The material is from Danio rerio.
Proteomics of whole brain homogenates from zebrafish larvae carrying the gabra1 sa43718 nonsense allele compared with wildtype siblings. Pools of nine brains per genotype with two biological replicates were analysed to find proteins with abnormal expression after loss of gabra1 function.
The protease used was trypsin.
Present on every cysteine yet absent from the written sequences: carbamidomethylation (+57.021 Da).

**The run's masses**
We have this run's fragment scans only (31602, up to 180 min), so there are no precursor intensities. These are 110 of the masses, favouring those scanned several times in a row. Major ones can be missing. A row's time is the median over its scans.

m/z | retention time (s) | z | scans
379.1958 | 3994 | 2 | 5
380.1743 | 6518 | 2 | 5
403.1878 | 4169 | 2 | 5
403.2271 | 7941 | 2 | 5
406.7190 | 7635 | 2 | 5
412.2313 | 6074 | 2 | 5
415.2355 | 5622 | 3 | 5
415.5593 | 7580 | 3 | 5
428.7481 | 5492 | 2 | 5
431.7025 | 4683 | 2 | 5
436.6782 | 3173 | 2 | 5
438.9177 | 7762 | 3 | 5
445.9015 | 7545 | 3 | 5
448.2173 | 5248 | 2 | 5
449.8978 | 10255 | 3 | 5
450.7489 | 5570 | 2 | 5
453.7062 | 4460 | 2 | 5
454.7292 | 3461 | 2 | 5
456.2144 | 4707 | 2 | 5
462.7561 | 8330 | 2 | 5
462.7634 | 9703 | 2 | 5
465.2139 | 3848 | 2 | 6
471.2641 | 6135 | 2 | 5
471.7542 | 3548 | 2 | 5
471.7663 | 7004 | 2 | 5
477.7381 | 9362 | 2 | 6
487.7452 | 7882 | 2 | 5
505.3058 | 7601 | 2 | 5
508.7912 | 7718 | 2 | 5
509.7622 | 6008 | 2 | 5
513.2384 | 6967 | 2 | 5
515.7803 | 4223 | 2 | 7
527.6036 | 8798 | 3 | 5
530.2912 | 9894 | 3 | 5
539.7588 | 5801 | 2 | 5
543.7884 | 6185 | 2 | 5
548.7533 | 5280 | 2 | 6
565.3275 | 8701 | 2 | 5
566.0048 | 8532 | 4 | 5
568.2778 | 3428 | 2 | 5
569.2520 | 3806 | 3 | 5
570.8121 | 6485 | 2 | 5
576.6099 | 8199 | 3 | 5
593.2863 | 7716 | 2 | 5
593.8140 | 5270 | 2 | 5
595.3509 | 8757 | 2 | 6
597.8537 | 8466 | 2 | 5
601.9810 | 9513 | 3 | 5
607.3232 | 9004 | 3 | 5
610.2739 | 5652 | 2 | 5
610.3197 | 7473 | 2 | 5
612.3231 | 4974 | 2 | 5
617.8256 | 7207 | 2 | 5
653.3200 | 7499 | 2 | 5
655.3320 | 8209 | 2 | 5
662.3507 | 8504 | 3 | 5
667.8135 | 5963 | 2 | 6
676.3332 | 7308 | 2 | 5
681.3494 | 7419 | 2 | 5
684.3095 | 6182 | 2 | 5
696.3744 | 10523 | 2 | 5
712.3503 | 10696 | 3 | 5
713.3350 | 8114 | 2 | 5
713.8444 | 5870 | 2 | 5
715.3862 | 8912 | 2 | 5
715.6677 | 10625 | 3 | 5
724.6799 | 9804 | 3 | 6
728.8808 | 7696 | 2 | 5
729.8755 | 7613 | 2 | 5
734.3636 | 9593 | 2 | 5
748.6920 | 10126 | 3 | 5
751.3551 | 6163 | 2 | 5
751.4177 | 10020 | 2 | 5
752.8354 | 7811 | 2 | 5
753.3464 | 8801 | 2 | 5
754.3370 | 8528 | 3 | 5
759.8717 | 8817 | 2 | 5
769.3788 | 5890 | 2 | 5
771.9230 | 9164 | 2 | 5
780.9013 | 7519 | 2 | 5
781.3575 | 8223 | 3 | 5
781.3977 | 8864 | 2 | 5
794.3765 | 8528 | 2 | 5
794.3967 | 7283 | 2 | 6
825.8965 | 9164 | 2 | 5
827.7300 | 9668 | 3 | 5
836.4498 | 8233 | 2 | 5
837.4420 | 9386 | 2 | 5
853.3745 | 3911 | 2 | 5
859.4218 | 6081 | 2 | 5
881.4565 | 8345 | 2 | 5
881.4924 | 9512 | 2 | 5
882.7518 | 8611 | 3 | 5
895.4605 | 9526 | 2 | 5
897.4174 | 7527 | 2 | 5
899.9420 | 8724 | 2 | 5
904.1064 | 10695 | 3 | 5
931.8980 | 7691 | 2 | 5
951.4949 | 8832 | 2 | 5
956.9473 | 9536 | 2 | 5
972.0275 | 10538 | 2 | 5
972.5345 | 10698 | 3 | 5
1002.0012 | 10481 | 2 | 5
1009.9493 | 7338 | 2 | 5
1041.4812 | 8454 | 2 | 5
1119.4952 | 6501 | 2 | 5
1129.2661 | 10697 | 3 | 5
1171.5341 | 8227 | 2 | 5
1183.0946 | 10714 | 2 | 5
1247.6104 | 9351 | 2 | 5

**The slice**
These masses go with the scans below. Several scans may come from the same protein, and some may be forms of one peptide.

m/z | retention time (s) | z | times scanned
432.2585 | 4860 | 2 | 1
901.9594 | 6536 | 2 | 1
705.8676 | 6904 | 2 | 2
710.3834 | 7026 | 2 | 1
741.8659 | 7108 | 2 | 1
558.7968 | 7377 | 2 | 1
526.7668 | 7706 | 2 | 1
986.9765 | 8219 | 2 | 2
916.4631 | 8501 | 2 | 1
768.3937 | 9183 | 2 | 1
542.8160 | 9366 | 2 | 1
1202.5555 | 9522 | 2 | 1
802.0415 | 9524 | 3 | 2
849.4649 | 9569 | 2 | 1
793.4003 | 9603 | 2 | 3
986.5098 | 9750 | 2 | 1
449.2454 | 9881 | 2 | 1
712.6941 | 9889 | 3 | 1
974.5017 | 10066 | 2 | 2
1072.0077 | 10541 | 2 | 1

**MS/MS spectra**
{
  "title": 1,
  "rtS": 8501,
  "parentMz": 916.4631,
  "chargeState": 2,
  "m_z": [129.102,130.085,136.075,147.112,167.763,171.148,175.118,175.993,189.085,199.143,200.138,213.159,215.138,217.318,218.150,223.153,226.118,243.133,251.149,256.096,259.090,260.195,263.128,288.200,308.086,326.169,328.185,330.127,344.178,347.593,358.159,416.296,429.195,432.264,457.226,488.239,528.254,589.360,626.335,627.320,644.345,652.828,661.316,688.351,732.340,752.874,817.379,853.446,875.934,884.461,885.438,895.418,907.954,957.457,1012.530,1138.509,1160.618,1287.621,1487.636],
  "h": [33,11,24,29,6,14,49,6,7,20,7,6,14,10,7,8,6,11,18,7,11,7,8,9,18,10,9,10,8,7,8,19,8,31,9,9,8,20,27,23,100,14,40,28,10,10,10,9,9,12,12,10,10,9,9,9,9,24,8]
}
Possible identities: {"VVEEAPSTFLDPDTRR": "90%"}
Identified fragments: 644.345 is y5, 175.118 is y1, 661.316 is int(PSTFLD), 432.264 is y3, 688.351 is y12++, 626.335 is y5-H2O, 1287.621 is y11-NH3, 627.320 is y5-NH3, 199.143 is b2, 652.828 is y11++, 171.148 is a2, 259.090 is int(EE), 752.874 is y13++, 326.169 is int(LDP), 330.127 is int(EEA), 907.954 is parent-NH3++, 328.185 is b3, 457.226 is b4, 429.195 is int(VEEA), 358.159 is int(VEE), 189.085 is int(ST)

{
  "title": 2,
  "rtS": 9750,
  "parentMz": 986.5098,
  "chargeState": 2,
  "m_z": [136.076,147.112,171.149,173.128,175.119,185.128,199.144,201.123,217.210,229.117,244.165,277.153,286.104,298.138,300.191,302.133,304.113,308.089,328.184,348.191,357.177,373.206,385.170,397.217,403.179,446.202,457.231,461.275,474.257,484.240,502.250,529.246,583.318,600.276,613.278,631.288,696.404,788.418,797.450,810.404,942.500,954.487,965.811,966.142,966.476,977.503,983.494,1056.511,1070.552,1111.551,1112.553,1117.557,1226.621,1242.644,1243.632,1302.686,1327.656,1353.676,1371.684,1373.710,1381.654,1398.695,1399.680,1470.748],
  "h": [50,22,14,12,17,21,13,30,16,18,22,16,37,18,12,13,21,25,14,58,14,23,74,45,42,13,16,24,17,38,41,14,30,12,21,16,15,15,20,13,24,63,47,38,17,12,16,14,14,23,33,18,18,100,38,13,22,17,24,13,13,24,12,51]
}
Possible identities: {"SVVSEIDKSLEHM[+15.9949]NVLR": "15%", "IDQQSQDQLKGEKADIR": "10%"}
Different peptides fit this precursor.
Identified fragments (best match): 1242.644 is y10, 1470.748 is y12, 502.250 is b5, 484.240 is b5-H2O, 373.206 is b4, 175.119 is y1, 977.503 is parent-H2O++
Probably co-isolated: ALYLIATNGTPELQNPEK, 2+, precursor 986.53. Ions: 147.112 is y1, 185.128 is b2, 348.191 is b3, 461.275 is b4, 954.487 is y8, 1112.553 is y10

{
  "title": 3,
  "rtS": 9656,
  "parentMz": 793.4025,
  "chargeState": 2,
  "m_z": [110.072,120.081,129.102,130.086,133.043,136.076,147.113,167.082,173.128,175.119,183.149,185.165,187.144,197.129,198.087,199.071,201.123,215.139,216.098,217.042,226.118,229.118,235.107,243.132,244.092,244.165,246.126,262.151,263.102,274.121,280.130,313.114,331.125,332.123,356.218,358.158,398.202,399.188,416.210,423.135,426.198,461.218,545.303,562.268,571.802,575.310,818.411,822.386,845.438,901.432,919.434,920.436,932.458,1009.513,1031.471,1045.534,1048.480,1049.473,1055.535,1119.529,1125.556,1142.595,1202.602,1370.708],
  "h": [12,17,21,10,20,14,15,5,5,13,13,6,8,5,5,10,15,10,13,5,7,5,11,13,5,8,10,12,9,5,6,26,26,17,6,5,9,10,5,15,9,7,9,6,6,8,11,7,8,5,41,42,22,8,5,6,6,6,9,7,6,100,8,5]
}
Possible identities: {"QSDIPINGWAIESR": "99%"}
Identified fragments: 1142.595 is y10, 313.114 is b3-H2O, 331.125 is b3, 932.458 is y8, 216.098 is b2, 175.119 is y1, 262.151 is y2, 818.411 is y7, 199.071 is b2-NH3, 426.198 is b4-H2O, 575.310 is y5, 571.802 is y10++, 1045.534 is y9, 1370.708 is y12, 198.087 is b2-H2O

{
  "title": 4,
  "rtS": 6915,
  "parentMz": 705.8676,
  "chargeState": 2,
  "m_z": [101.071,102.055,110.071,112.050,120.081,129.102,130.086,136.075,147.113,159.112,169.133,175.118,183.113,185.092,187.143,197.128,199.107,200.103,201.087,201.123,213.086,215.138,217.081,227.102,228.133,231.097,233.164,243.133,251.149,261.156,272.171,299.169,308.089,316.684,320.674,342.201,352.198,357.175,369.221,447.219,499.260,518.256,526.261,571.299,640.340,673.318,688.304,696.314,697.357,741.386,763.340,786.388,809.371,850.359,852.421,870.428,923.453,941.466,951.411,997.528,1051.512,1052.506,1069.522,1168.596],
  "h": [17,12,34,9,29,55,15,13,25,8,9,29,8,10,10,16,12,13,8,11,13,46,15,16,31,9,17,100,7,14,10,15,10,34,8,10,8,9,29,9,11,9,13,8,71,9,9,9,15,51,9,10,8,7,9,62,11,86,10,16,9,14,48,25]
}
Possible identities: {"LEVQAETPSSPPR": "99%"}
Identified fragments: 243.133 is b2, 941.466 is y9, 640.340 is y6, 870.428 is y8, 741.386 is y7, 1069.522 is y10, 215.138 is a2, 228.133 is int(VQ), 175.118 is y1, 369.221 is y3, 1168.596 is y11, 101.071 is immonium Q, 299.169 is int(VQA), 1052.506 is y10-NH3, 200.103 is int(QA), 213.086 is int(ET-H2O), 526.261 is y5-NH3, 199.107 is int(TP), 102.055 is immonium E, 923.453 is y9-H2O, 342.201 is b3, 272.171 is y2, 185.092 is int(PS), 1051.512 is y10-H2O, 357.175 is int(EVQ), 231.097 is int(ET), 852.421 is y8-H2O, 352.198 is y3-NH3, 201.087 is int(AE), 320.674 is y6++

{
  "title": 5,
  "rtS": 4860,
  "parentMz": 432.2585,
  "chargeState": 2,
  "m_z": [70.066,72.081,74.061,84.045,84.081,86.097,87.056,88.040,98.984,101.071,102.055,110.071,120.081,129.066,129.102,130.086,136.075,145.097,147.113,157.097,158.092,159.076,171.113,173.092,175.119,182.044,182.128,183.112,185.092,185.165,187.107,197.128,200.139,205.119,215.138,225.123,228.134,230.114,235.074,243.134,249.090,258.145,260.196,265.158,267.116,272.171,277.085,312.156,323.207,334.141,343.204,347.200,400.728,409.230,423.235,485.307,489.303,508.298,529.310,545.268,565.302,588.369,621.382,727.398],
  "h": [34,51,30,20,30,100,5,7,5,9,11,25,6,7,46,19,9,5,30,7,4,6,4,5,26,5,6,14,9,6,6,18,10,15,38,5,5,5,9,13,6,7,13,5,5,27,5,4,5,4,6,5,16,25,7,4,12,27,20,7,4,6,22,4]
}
Possible identities: {"EIIVHPR": "99%"}
Identified fragments: 86.097 is immonium L/I, 72.081 is immonium V, 215.138 is a2, 70.066 is immonium P, 508.298 is y4, 272.171 is y2, 175.119 is y1, 110.071 is immonium H, 409.230 is y3, 621.382 is y5, 84.045 is immonium E-H2O, 243.134 is b2, 102.055 is a1, 225.123 is b2-H2O, 158.092 is y1-NH3

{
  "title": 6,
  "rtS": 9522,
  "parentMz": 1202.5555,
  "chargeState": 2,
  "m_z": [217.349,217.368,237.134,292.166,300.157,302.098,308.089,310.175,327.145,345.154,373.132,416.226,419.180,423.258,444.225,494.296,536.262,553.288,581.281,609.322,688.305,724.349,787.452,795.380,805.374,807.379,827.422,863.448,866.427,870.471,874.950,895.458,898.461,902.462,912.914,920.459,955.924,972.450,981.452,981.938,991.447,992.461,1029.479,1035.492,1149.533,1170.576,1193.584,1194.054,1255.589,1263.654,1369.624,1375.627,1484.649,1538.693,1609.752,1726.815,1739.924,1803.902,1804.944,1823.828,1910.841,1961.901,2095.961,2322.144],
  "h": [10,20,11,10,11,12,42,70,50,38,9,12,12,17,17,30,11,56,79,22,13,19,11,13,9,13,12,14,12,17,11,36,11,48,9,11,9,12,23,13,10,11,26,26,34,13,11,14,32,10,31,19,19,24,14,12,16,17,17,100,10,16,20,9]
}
Possible identities: {"GTWVHPEIDNPEYAADDAIYK": "99%"}
Identified fragments: 1823.828 is y16, 581.281 is b5, 310.175 is y2, 553.288 is a5, 327.145 is b3-H2O, 902.462 is b8-H2O, 345.154 is b3, 1149.533 is b10, 1255.589 is y11, 1369.624 is y12, 494.296 is y4, 1035.492 is b9, 1029.479 is y9, 1538.693 is b13, 609.322 is y5, 1484.649 is y13, 724.349 is y6, 1375.627 is b12, 423.258 is y3, 444.225 is b4, 1609.752 is b14, 1194.054 is parent-NH3++, 795.380 is y7, 807.379 is b7, 688.305 is b12++, 866.427 is y8, 302.098 is int(ADD), 972.450 is y17-NH3++, 416.226 is a4, 920.459 is b8, 237.134 is int(VH), 300.157 is int(DAI), 292.166 is y2-H2O, 1910.841 is b17, 991.447 is b18++, 805.374 is b14++, 955.924 is b17++

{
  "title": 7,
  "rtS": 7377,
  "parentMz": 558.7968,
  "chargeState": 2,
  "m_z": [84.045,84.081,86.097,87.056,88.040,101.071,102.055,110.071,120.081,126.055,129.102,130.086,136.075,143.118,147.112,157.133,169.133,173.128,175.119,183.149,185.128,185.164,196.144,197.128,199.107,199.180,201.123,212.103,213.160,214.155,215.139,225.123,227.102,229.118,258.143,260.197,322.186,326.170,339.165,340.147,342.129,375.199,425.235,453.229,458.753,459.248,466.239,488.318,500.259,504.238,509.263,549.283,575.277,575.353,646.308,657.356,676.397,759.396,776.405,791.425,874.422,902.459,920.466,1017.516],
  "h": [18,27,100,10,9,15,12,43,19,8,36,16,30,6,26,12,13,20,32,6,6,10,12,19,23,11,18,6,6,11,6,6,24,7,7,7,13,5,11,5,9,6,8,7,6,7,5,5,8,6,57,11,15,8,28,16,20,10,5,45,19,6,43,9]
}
Possible identities: {"VPEDTSSILR": "99%"}
Identified fragments: 86.097 is immonium L/I, 509.263 is y9++, 791.425 is y7, 920.466 is y8, 175.119 is y1, 676.397 is y6, 197.128 is b2, 84.045 is immonium E-H2O, 169.133 is a2, 102.055 is immonium E, 1017.516 is y9, 342.129 is int(PED), 88.040 is immonium D, 575.353 is y5, 500.259 is y9-H2O++, 902.459 is y8-H2O, 326.170 is b3, 488.318 is y4
Probably co-isolated: QLDIAAEAER, 2+, precursor 558.29. Ions: 375.199 is y3, 504.238 is y4, 575.277 is y5, 759.396 is y7, 874.422 is y8

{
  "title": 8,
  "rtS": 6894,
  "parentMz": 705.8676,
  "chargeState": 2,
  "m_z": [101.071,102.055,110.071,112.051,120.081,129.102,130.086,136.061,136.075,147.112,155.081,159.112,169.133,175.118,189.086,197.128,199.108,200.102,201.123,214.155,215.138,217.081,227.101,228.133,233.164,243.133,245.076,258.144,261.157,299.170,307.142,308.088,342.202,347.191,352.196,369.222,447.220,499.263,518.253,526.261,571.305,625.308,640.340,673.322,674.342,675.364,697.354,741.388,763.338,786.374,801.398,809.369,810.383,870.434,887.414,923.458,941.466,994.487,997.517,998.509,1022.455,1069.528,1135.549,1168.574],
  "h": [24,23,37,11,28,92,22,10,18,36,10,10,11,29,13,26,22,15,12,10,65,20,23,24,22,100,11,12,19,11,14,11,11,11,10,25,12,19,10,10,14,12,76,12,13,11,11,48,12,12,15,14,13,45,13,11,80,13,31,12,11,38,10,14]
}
Same precursor as scan 4 and at about the same time. Recurring here: scan 4's b3, y1, y3, y6, y7, y8, y9 and y10.
Possible identities: {"LEVQAETPSSPPR": "99%"}
Identified fragments: 243.133 is b2, 941.466 is y9, 640.340 is y6, 215.138 is a2, 741.388 is y7, 870.434 is y8, 1069.528 is y10, 175.118 is y1, 369.222 is y3, 101.071 is immonium Q, 102.055 is immonium E, 923.458 is y9-H2O, 342.202 is b3, 697.354 is parent-NH3++, 299.170 is int(VQA), 352.196 is y3-NH3, 526.261 is y5-NH3

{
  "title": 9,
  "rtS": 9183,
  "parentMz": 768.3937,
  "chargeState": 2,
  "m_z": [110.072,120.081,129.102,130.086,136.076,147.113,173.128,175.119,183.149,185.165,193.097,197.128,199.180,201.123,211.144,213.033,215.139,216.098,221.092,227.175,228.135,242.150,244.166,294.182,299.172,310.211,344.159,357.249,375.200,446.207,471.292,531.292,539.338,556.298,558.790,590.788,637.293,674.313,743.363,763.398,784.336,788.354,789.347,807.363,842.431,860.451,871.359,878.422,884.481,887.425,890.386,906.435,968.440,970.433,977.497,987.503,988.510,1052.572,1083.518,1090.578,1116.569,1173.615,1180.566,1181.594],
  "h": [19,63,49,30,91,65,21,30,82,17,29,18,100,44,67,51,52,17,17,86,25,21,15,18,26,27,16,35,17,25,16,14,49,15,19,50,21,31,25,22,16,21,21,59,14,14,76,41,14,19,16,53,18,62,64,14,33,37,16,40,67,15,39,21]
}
Possible identities: {"LLEPIVSM[+15.9949]SDM[+15.9949]LR": "99%"}
Identified fragments: 199.180 is a2, 227.175 is b2, 871.359 is y7, 1116.569 is y10-CH4SO, 970.433 is y8, 807.363 is y7-CH4SO, 906.435 is y8-CH4SO, 590.788 is y10++, 1180.566 is y10, 175.119 is y1, 310.211 is int(PIV), 637.293 is y5, 558.790 is y10-CH4SO++, 1083.518 is y9, 784.336 is y6
Probably co-isolated: LGQM[+15.9949]IVDYENPLK, 2+, precursor 768.39. Ions: 147.113 is y1, 299.172 is b3, 357.249 is y3, 446.207 is b4, 471.292 is y4, 763.398 is y6, 878.422 is y7, 977.497 is y8, 1090.578 is y9

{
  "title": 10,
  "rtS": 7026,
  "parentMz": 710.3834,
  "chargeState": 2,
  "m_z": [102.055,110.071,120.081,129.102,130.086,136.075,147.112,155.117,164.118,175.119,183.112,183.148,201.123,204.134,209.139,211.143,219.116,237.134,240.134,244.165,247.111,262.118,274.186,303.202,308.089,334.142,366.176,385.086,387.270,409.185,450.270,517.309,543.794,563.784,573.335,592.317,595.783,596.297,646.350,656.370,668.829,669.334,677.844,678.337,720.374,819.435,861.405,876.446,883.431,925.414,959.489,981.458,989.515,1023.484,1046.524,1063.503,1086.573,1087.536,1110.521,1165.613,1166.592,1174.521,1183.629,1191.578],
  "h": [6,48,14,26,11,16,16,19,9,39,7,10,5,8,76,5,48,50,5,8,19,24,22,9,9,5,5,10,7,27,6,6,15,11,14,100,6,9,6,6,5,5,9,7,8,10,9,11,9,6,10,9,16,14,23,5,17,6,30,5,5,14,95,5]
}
Possible identities: {"HVPPLTEEQLTR": "99%"}
Identified fragments: 592.317 is y10++, 1183.629 is y10, 209.139 is a2, 237.134 is b2, 110.071 is immonium H, 175.119 is y1, 1086.573 is y9, 989.515 is y8, 543.794 is y9++, 876.446 is y7, 183.148 is int(PL-CO), 646.350 is y5, 102.055 is immonium E, 517.309 is y4, 211.143 is int(PL), 1165.613 is y10-H2O, 1166.592 is y10-NH3

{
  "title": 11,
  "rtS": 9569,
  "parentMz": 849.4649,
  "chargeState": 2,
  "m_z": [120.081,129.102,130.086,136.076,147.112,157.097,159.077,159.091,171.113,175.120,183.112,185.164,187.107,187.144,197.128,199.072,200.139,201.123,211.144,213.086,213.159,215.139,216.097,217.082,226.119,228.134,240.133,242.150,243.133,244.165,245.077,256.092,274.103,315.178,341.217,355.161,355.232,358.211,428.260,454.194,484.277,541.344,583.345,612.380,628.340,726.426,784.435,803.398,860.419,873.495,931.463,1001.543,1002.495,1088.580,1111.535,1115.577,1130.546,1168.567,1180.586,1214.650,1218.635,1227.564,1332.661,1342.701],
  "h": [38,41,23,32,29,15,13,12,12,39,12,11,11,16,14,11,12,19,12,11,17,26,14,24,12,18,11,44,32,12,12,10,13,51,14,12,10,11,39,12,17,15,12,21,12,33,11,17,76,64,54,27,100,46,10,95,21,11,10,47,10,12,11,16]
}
Possible identities: {"ELLQVIAAGNVQEASR": "98%"}
Identified fragments: 1002.495 is y10, 1115.577 is y11, 860.419 is y8, 931.463 is y9, 315.178 is y3-H2O, 1214.650 is y12, 175.120 is y1, 243.133 is b2, 215.139 is a2, 803.398 is y7, 484.277 is b4, 1342.701 is y13, 341.217 is int(LQV), 583.345 is b5, 355.232 is int(LLQ)

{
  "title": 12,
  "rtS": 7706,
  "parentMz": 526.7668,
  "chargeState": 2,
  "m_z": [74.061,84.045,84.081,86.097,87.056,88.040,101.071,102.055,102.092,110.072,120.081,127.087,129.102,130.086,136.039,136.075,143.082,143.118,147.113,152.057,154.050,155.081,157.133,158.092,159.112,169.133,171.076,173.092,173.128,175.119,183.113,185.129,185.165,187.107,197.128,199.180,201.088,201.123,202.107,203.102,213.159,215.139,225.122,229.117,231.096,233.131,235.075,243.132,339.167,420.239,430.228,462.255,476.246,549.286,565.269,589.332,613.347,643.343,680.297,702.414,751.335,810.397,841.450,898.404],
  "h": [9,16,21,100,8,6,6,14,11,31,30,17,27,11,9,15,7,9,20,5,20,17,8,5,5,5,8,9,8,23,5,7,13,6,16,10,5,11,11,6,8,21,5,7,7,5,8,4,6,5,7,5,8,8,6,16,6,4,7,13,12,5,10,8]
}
Possible identities: {"ELNFSSVEK": "99%"}
Identified fragments: 86.097 is immonium L/I, 120.081 is immonium F, 129.102 is y1-H2O, 84.081 is immonium K-NH3, 215.139 is a2, 147.113 is y1, 84.045 is immonium E-H2O, 102.055 is a1, 130.086 is y1-NH3, 549.286 is y5, 87.056 is immonium N, 339.167 is b3-H2O, 462.255 is y4, 225.122 is b2-H2O, 810.397 is y7, 243.132 is b2
Probably co-isolated: GPFADENFR, 2+, precursor 526.74. Ions: 155.081 is b2, 175.119 is y1, 565.269 is y4, 680.297 is y5, 751.335 is y6, 898.404 is y7

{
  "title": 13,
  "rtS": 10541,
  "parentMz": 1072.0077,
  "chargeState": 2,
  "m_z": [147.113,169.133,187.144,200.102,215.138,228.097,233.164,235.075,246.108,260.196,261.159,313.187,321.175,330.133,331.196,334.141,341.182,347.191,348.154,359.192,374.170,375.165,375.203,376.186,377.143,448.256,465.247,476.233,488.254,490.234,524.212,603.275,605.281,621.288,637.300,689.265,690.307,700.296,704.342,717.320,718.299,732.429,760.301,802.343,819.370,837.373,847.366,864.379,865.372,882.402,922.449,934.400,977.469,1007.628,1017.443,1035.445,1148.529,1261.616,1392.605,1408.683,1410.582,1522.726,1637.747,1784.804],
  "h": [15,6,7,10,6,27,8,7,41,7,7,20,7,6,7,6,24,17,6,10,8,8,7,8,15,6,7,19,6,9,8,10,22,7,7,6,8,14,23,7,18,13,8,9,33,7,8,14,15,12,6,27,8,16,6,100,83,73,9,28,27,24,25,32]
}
Possible identities: {"SGTIFDNFLITDDVEEAEK": "99%"}
Identified fragments: 1035.445 is y9, 1148.529 is y10, 1261.616 is y11, 246.108 is b3, 819.370 is y7, 1784.804 is y15, 1408.683 is y12, 934.400 is y8, 228.097 is b3-H2O, 1637.747 is y14, 341.182 is b4-H2O, 1522.726 is y13, 704.342 is y6, 605.281 is y5, 476.233 is y4, 718.299 is b7-NH3, 347.191 is y3, 377.143 is int(FDN), 147.113 is y1, 865.372 is b8-NH3, 864.379 is b8-H2O, 882.402 is b8, 359.192 is b4, 603.275 is b6-H2O, 802.343 is y7-NH3, 524.212 is int(FDNF), 233.164 is int(IF-CO), 977.469 is b9-H2O, 376.186 is int(IFD), 331.196 is a4, 187.144 is int(TI-CO), 621.288 is b6, 375.203 is int(NFL), 717.320 is b7-H2O, 261.159 is int(IF), 488.254 is b5-H2O, 215.138 is int(TI), 1017.443 is y9-H2O

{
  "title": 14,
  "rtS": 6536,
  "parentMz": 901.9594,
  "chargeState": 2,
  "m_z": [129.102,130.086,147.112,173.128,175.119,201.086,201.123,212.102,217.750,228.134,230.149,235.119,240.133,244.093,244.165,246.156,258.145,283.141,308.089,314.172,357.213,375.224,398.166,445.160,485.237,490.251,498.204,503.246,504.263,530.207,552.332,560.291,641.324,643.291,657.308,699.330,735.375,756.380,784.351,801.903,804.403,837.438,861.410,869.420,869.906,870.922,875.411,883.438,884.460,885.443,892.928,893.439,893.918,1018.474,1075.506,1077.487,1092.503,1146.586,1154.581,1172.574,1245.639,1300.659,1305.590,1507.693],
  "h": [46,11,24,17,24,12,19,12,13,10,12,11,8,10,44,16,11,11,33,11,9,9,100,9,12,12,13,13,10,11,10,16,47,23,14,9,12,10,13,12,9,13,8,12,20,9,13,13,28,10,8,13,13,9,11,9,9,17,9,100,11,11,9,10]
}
Possible identities: {"SLSNTKPTVNEQDLEK": "90%"}
Identified fragments: 1172.574 is y10, 641.324 is b12-H2O++, 129.102 is y1-H2O, 147.112 is y1, 201.123 is b2, 173.128 is a2, 503.246 is b5, 893.439 is parent-NH3++, 875.411 is y7, 485.237 is b5-H2O, 801.903 is y14++, 1075.506 is y9, 258.145 is y2-H2O, 1300.659 is y11, 130.086 is y1-NH3, 504.263 is y4, 1154.581 is b11-NH3, 699.330 is b13-NH3++

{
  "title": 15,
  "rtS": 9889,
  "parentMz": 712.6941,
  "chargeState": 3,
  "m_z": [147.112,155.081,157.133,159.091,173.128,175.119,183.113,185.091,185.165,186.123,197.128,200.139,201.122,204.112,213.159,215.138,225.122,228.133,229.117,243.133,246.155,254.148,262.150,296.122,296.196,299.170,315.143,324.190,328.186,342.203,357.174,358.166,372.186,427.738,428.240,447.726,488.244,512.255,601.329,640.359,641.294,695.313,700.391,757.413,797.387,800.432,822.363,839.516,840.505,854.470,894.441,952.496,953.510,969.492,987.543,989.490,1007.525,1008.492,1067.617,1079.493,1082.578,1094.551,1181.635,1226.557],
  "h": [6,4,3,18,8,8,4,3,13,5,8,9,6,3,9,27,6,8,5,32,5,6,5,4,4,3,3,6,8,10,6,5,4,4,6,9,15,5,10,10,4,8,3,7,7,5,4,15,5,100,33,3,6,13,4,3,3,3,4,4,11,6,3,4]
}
Possible identities: {"VLWQGTEDLSLPGVEHEAR": "99%"}
Identified fragments: 894.441 is y8, 159.091 is immonium W, 185.165 is a2, 447.726 is y8++, 213.159 is b2, 175.119 is y1, 797.387 is y7, 1094.551 is y10, 254.148 is int(PGV), 512.255 is y4, 358.166 is y3-NH3, 246.155 is y2, 641.294 is y5, 1007.525 is y9

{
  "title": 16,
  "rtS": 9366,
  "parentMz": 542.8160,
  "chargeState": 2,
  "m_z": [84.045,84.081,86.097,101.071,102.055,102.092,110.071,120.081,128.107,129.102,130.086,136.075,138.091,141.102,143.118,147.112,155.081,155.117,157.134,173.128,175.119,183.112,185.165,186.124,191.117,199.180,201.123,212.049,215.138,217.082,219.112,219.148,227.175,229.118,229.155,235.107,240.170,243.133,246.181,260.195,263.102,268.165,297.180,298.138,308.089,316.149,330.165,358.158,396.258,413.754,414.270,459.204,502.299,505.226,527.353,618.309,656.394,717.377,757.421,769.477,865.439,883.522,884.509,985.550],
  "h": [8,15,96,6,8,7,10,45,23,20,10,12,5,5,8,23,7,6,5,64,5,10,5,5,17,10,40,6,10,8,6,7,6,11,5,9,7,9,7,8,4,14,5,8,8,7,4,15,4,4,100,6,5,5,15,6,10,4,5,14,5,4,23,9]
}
Possible identities: {"VTDLEIPGLK": "99%"}
Identified fragments: 414.270 is y4, 86.097 is immonium L/I, 173.128 is a2, 201.123 is b2, 147.112 is y1, 884.509 is y8, 129.102 is y1-H2O, 527.353 is y5, 358.158 is int(DLE), 84.081 is immonium K-NH3, 769.477 is y7, 268.165 is int(IPG), 229.118 is int(DL), 656.394 is y6, 130.086 is y1-NH3, 183.112 is b2-H2O, 215.138 is int(LE-CO), 985.550 is y9, 243.133 is int(LE), 217.082 is int(TD), 84.045 is immonium E-H2O, 102.055 is immonium E, 298.138 is b3-H2O, 260.195 is y2, 316.149 is b3, 155.081 is int(PG), 459.204 is int(TDLE), 396.258 is y4-H2O, 330.165 is int(TDL)

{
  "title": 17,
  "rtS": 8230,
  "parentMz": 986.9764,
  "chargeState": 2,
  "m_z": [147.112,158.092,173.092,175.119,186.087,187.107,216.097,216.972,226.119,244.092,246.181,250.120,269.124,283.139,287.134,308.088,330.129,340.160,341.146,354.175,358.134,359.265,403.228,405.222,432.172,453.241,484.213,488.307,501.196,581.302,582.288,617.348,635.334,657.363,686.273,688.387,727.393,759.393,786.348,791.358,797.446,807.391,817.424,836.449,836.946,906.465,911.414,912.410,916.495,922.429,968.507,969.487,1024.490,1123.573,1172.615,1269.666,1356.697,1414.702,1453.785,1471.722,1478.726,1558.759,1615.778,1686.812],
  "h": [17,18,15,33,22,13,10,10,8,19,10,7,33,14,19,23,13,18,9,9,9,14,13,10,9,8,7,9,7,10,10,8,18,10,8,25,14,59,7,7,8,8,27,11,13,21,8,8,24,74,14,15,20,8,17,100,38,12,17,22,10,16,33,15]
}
Possible identities: {"NATAGSDSPGQAVEAEEIVK": "99%"}
Identified fragments: 1269.666 is y12, 1356.697 is y13, 269.124 is b3-H2O, 1615.778 is y16, 817.424 is y7, 688.387 is y6, 916.495 is y8, 186.087 is b2, 1471.722 is y14, 287.134 is b3, 340.160 is b4-H2O, 635.334 is y12++, 158.092 is a2, 147.112 is y1, 1172.615 is y11, 1558.759 is y15, 1686.812 is y17, 173.092 is int(AT), 283.139 is int(PGQ), 359.265 is y3, 330.129 is int(EAE), 582.288 is int(PGQAVE), 216.097 is int(AGS), 246.181 is y2, 354.175 is int(PGQA), 488.307 is y4, 341.146 is b4-NH3, 453.241 is int(PGQAV), 617.348 is y5, 686.273 is b8-H2O, 484.213 is b6-H2O

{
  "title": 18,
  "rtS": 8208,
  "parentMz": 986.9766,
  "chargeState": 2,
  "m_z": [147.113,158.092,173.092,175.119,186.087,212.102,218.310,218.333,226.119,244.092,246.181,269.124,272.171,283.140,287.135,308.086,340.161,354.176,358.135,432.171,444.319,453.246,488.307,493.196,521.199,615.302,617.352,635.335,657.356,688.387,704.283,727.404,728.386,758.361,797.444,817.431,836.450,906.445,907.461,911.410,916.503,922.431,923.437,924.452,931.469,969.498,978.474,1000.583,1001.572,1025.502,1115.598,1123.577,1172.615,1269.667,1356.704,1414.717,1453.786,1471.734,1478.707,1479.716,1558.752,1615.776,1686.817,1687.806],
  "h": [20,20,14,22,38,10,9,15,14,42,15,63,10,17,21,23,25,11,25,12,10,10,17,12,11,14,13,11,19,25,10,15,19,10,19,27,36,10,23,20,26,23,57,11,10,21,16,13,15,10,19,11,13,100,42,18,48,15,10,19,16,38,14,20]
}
Same precursor as scan 17 and at about the same time. Recurring here: that scan's y11, y12, y12++, y13, y14, y15, y16 and y17.
Possible identities: {"NATAGSDSPGQAVEAEEIVK": "99%"}
Identified fragments: 1269.667 is y12, 269.124 is b3-H2O, 1356.704 is y13, 1615.776 is y16, 186.087 is b2, 817.431 is y7, 916.503 is y8, 340.161 is b4-H2O, 688.387 is y6, 287.135 is b3, 158.092 is a2, 147.113 is y1, 1687.806 is y17 M+1, 1115.598 is y10, 283.140 is int(PGQ), 488.307 is y4, 1558.752 is y15, 1471.734 is y14, 246.181 is y2, 1686.817 is y17, 173.092 is int(AT), 617.352 is y5, 1172.615 is y11, 354.176 is int(PGQA), 635.335 is y12++, 453.246 is int(PGQAV), 704.283 is b8

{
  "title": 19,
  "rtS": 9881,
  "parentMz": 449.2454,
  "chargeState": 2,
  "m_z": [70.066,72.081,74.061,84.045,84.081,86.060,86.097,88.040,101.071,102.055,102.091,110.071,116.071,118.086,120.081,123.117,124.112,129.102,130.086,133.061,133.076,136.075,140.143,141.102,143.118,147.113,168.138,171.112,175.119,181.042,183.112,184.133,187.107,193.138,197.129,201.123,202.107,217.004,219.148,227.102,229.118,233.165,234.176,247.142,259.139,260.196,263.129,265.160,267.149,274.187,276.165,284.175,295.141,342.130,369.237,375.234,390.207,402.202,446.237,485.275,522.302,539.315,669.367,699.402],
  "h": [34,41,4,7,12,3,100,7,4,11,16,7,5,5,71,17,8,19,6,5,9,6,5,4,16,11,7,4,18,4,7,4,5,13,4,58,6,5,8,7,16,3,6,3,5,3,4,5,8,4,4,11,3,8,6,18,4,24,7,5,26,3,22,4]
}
Possible identities: {"DLFFVTR": "99%"}
Identified fragments: 86.097 is immonium L/I, 120.081 is immonium F, 201.123 is a2, 72.081 is immonium V, 522.302 is y4, 669.367 is y5, 175.119 is y1, 375.234 is y3, 229.118 is b2, 219.148 is int(FV-CO), 267.149 is int(FF-CO), 88.040 is a1, 259.139 is y2-NH3, 276.165 is y2, 74.061 is immonium T, 295.141 is int(FF), 247.142 is int(FV)

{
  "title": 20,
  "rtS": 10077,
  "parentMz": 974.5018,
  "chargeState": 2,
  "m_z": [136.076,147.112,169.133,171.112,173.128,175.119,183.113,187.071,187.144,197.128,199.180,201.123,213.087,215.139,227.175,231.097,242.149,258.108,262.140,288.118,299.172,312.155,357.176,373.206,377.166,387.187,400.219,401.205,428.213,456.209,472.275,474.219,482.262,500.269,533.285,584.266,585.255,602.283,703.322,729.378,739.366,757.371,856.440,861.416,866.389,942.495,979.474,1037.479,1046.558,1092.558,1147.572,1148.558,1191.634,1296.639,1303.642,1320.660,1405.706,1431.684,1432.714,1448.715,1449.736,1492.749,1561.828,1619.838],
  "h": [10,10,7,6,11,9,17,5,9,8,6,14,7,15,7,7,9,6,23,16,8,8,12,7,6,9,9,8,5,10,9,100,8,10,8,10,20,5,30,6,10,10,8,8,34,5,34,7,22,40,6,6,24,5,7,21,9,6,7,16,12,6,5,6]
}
Possible identities: {"NLTALDTVRDM[+15.9949]PSQKSR": "80%"}
Identified fragments: 474.219 is y8-NH3++, 1320.660 is y11, 400.219 is b4, 175.119 is y1, 401.205 is int(TALD), 312.155 is b3-NH3, 1303.642 is y11-NH3, 729.378 is b7, 942.495 is parent-CH4SO++

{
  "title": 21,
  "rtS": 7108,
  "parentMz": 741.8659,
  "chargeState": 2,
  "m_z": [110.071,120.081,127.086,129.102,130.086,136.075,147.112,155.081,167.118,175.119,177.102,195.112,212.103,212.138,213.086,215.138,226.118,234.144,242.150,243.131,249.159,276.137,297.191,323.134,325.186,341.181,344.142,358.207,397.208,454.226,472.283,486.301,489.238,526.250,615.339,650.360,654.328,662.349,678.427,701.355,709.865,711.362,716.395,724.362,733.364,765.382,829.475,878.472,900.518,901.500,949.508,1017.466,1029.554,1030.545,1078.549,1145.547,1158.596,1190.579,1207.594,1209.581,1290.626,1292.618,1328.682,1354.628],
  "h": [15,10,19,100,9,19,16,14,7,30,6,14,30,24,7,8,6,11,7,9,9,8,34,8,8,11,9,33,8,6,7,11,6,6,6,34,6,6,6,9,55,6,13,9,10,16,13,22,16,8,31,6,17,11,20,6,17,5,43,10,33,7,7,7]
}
Possible identities: {"KM[+15.9949]EEALDNYVVR": "99%"}
Identified fragments: 709.865 is parent-CH4SO++, 1207.594 is y10, 650.360 is y5, 1290.626 is y11-CH4SO, 949.508 is y8, 175.119 is y1, 212.138 is b2-CH4SO, 878.472 is y7, 1078.549 is y9, 136.075 is immonium Y, 765.382 is y6, 341.181 is b3-CH4SO, 276.137 is b2, 1354.628 is y11, 1145.547 is b10-CH4SO

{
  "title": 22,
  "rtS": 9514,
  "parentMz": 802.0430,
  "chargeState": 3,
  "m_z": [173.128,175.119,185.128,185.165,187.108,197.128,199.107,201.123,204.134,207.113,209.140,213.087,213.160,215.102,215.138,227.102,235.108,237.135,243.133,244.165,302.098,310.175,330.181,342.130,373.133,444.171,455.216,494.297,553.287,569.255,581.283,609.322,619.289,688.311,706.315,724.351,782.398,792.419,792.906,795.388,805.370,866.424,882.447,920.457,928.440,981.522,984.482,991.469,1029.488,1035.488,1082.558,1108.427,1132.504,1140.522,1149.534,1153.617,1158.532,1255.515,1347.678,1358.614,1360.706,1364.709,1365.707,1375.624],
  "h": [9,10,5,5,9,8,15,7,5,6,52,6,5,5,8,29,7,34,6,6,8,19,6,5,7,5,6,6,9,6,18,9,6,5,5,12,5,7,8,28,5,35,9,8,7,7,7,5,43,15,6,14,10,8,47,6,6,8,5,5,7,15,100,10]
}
Same neutral mass as scan 6, in a different charge state and at about the same time. The peaks in common include scan 6's b14++, y2, y4, y5, y6, y7, y8 and y9.
Possible identities: {"GTWVHPEIDNPEYAADDAIYK": "99%"}
Identified fragments: 1149.534 is b10, 1029.488 is y9, 866.424 is y8, 795.388 is y7, 310.175 is y2, 581.283 is b5, 1035.488 is b9, 724.351 is y6, 1375.624 is b12, 1132.504 is b10-NH3, 553.287 is a5, 609.322 is y5, 1140.522 is y10-H2O, 920.457 is b8, 302.098 is int(ADD), 373.133 is int(AADD), 619.289 is y11-H2O++, 1158.532 is y10, 455.216 is int(PEID), 569.255 is int(PEIDN), 494.297 is y4, 688.311 is b12++, 805.370 is b14++, 1358.614 is b12-NH3

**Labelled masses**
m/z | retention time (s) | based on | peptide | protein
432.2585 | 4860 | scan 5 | EIIVHPR | pcca
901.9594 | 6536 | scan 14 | SLSNTKPTVNEQDLEK | vps4b
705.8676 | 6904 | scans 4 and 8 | LEVQAETPSSPPR | ctdspl2a
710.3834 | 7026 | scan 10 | HVPPLTEEQLTR | ctdspl2a (or a close relative)
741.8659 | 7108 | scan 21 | KM[+15.9949]EEALDNYVVR | pcca
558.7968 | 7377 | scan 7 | VPEDTSSILR | pcca
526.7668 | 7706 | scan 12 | ELNFSSVEK | pde6d
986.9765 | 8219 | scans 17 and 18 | NATAGSDSPGQAVEAEEIVK | ctdspl2a
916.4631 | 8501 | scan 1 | VVEEAPSTFLDPDTRR | pcca
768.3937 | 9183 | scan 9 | LLEPIVSM[+15.9949]SDM[+15.9949]LR | vps4b
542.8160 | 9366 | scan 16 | VTDLEIPGLK | lrp1aa
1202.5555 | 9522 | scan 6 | GTWVHPEIDNPEYAADDAIYK | calr3a
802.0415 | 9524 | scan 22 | GTWVHPEIDNPEYAADDAIYK | calr3a
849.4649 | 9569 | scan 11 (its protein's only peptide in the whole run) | ELLQVIAAGNVQEASR | ankmy2a (rests on one peptide)
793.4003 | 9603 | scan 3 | QSDIPINGWAIESR | pcca
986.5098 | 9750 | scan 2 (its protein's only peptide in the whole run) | SVVSEIDKSLEHM[+15.9949]NVLR (only a guess) | baz2ba, if the peptide is right (rests on one peptide)
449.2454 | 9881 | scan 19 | DLFFVTR | dab2ipa
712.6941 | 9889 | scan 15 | VLWQGTEDLSLPGVEHEAR | pde6d
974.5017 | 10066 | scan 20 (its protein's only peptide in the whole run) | NLTALDTVRDM[+15.9949]PSQKSR (uncertain) | Ankyrin repeat and SAM domain-containing protein 1A isoform X1 (A0AC58IN81), if the peptide is right (rests on one peptide)
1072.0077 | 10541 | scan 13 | SGTIFDNFLITDDVEEAEK | calr3a

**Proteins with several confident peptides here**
- Scans 1, 3, 5, 7 and 21: 5 peptides of Propionyl-CoA carboxylase alpha chain, mitochondrial (pcca, Q6DGE2). These scans cover residues 280-295, 367-380, 446-457, 468-474 and 635-644 of its 709 residues.
- Scans 4, 8, 10, 17 and 18: 3 peptides of CTD small phosphatase-like protein 2-A (ctdspl2a, Q08BB5). These scans cover residues 124-136, 157-176 and 266-277 of its 469 residues. 1 of the peptides could also come from a close relative.
- Scans 6, 13 and 22: 2 peptides of Calreticulin (calr3a, Q6PE26). These scans cover residues 287-307 and 323-341 of its 418 residues.
- Scans 9 and 14: 2 peptides of Vacuolar protein sorting-associated protein 4B isoform X1 (vps4b, A0AC58GK36). These scans cover residues 522-550 of its 562 residues.
- Scans 12 and 15: 2 peptides of Retinal rod rhodopsin-sensitive cGMP 3',5'-cyclic phosphodiesterase subunit delta (pde6d, Q6DH83). These scans cover residues 30-48 and 62-70 of its 150 residues.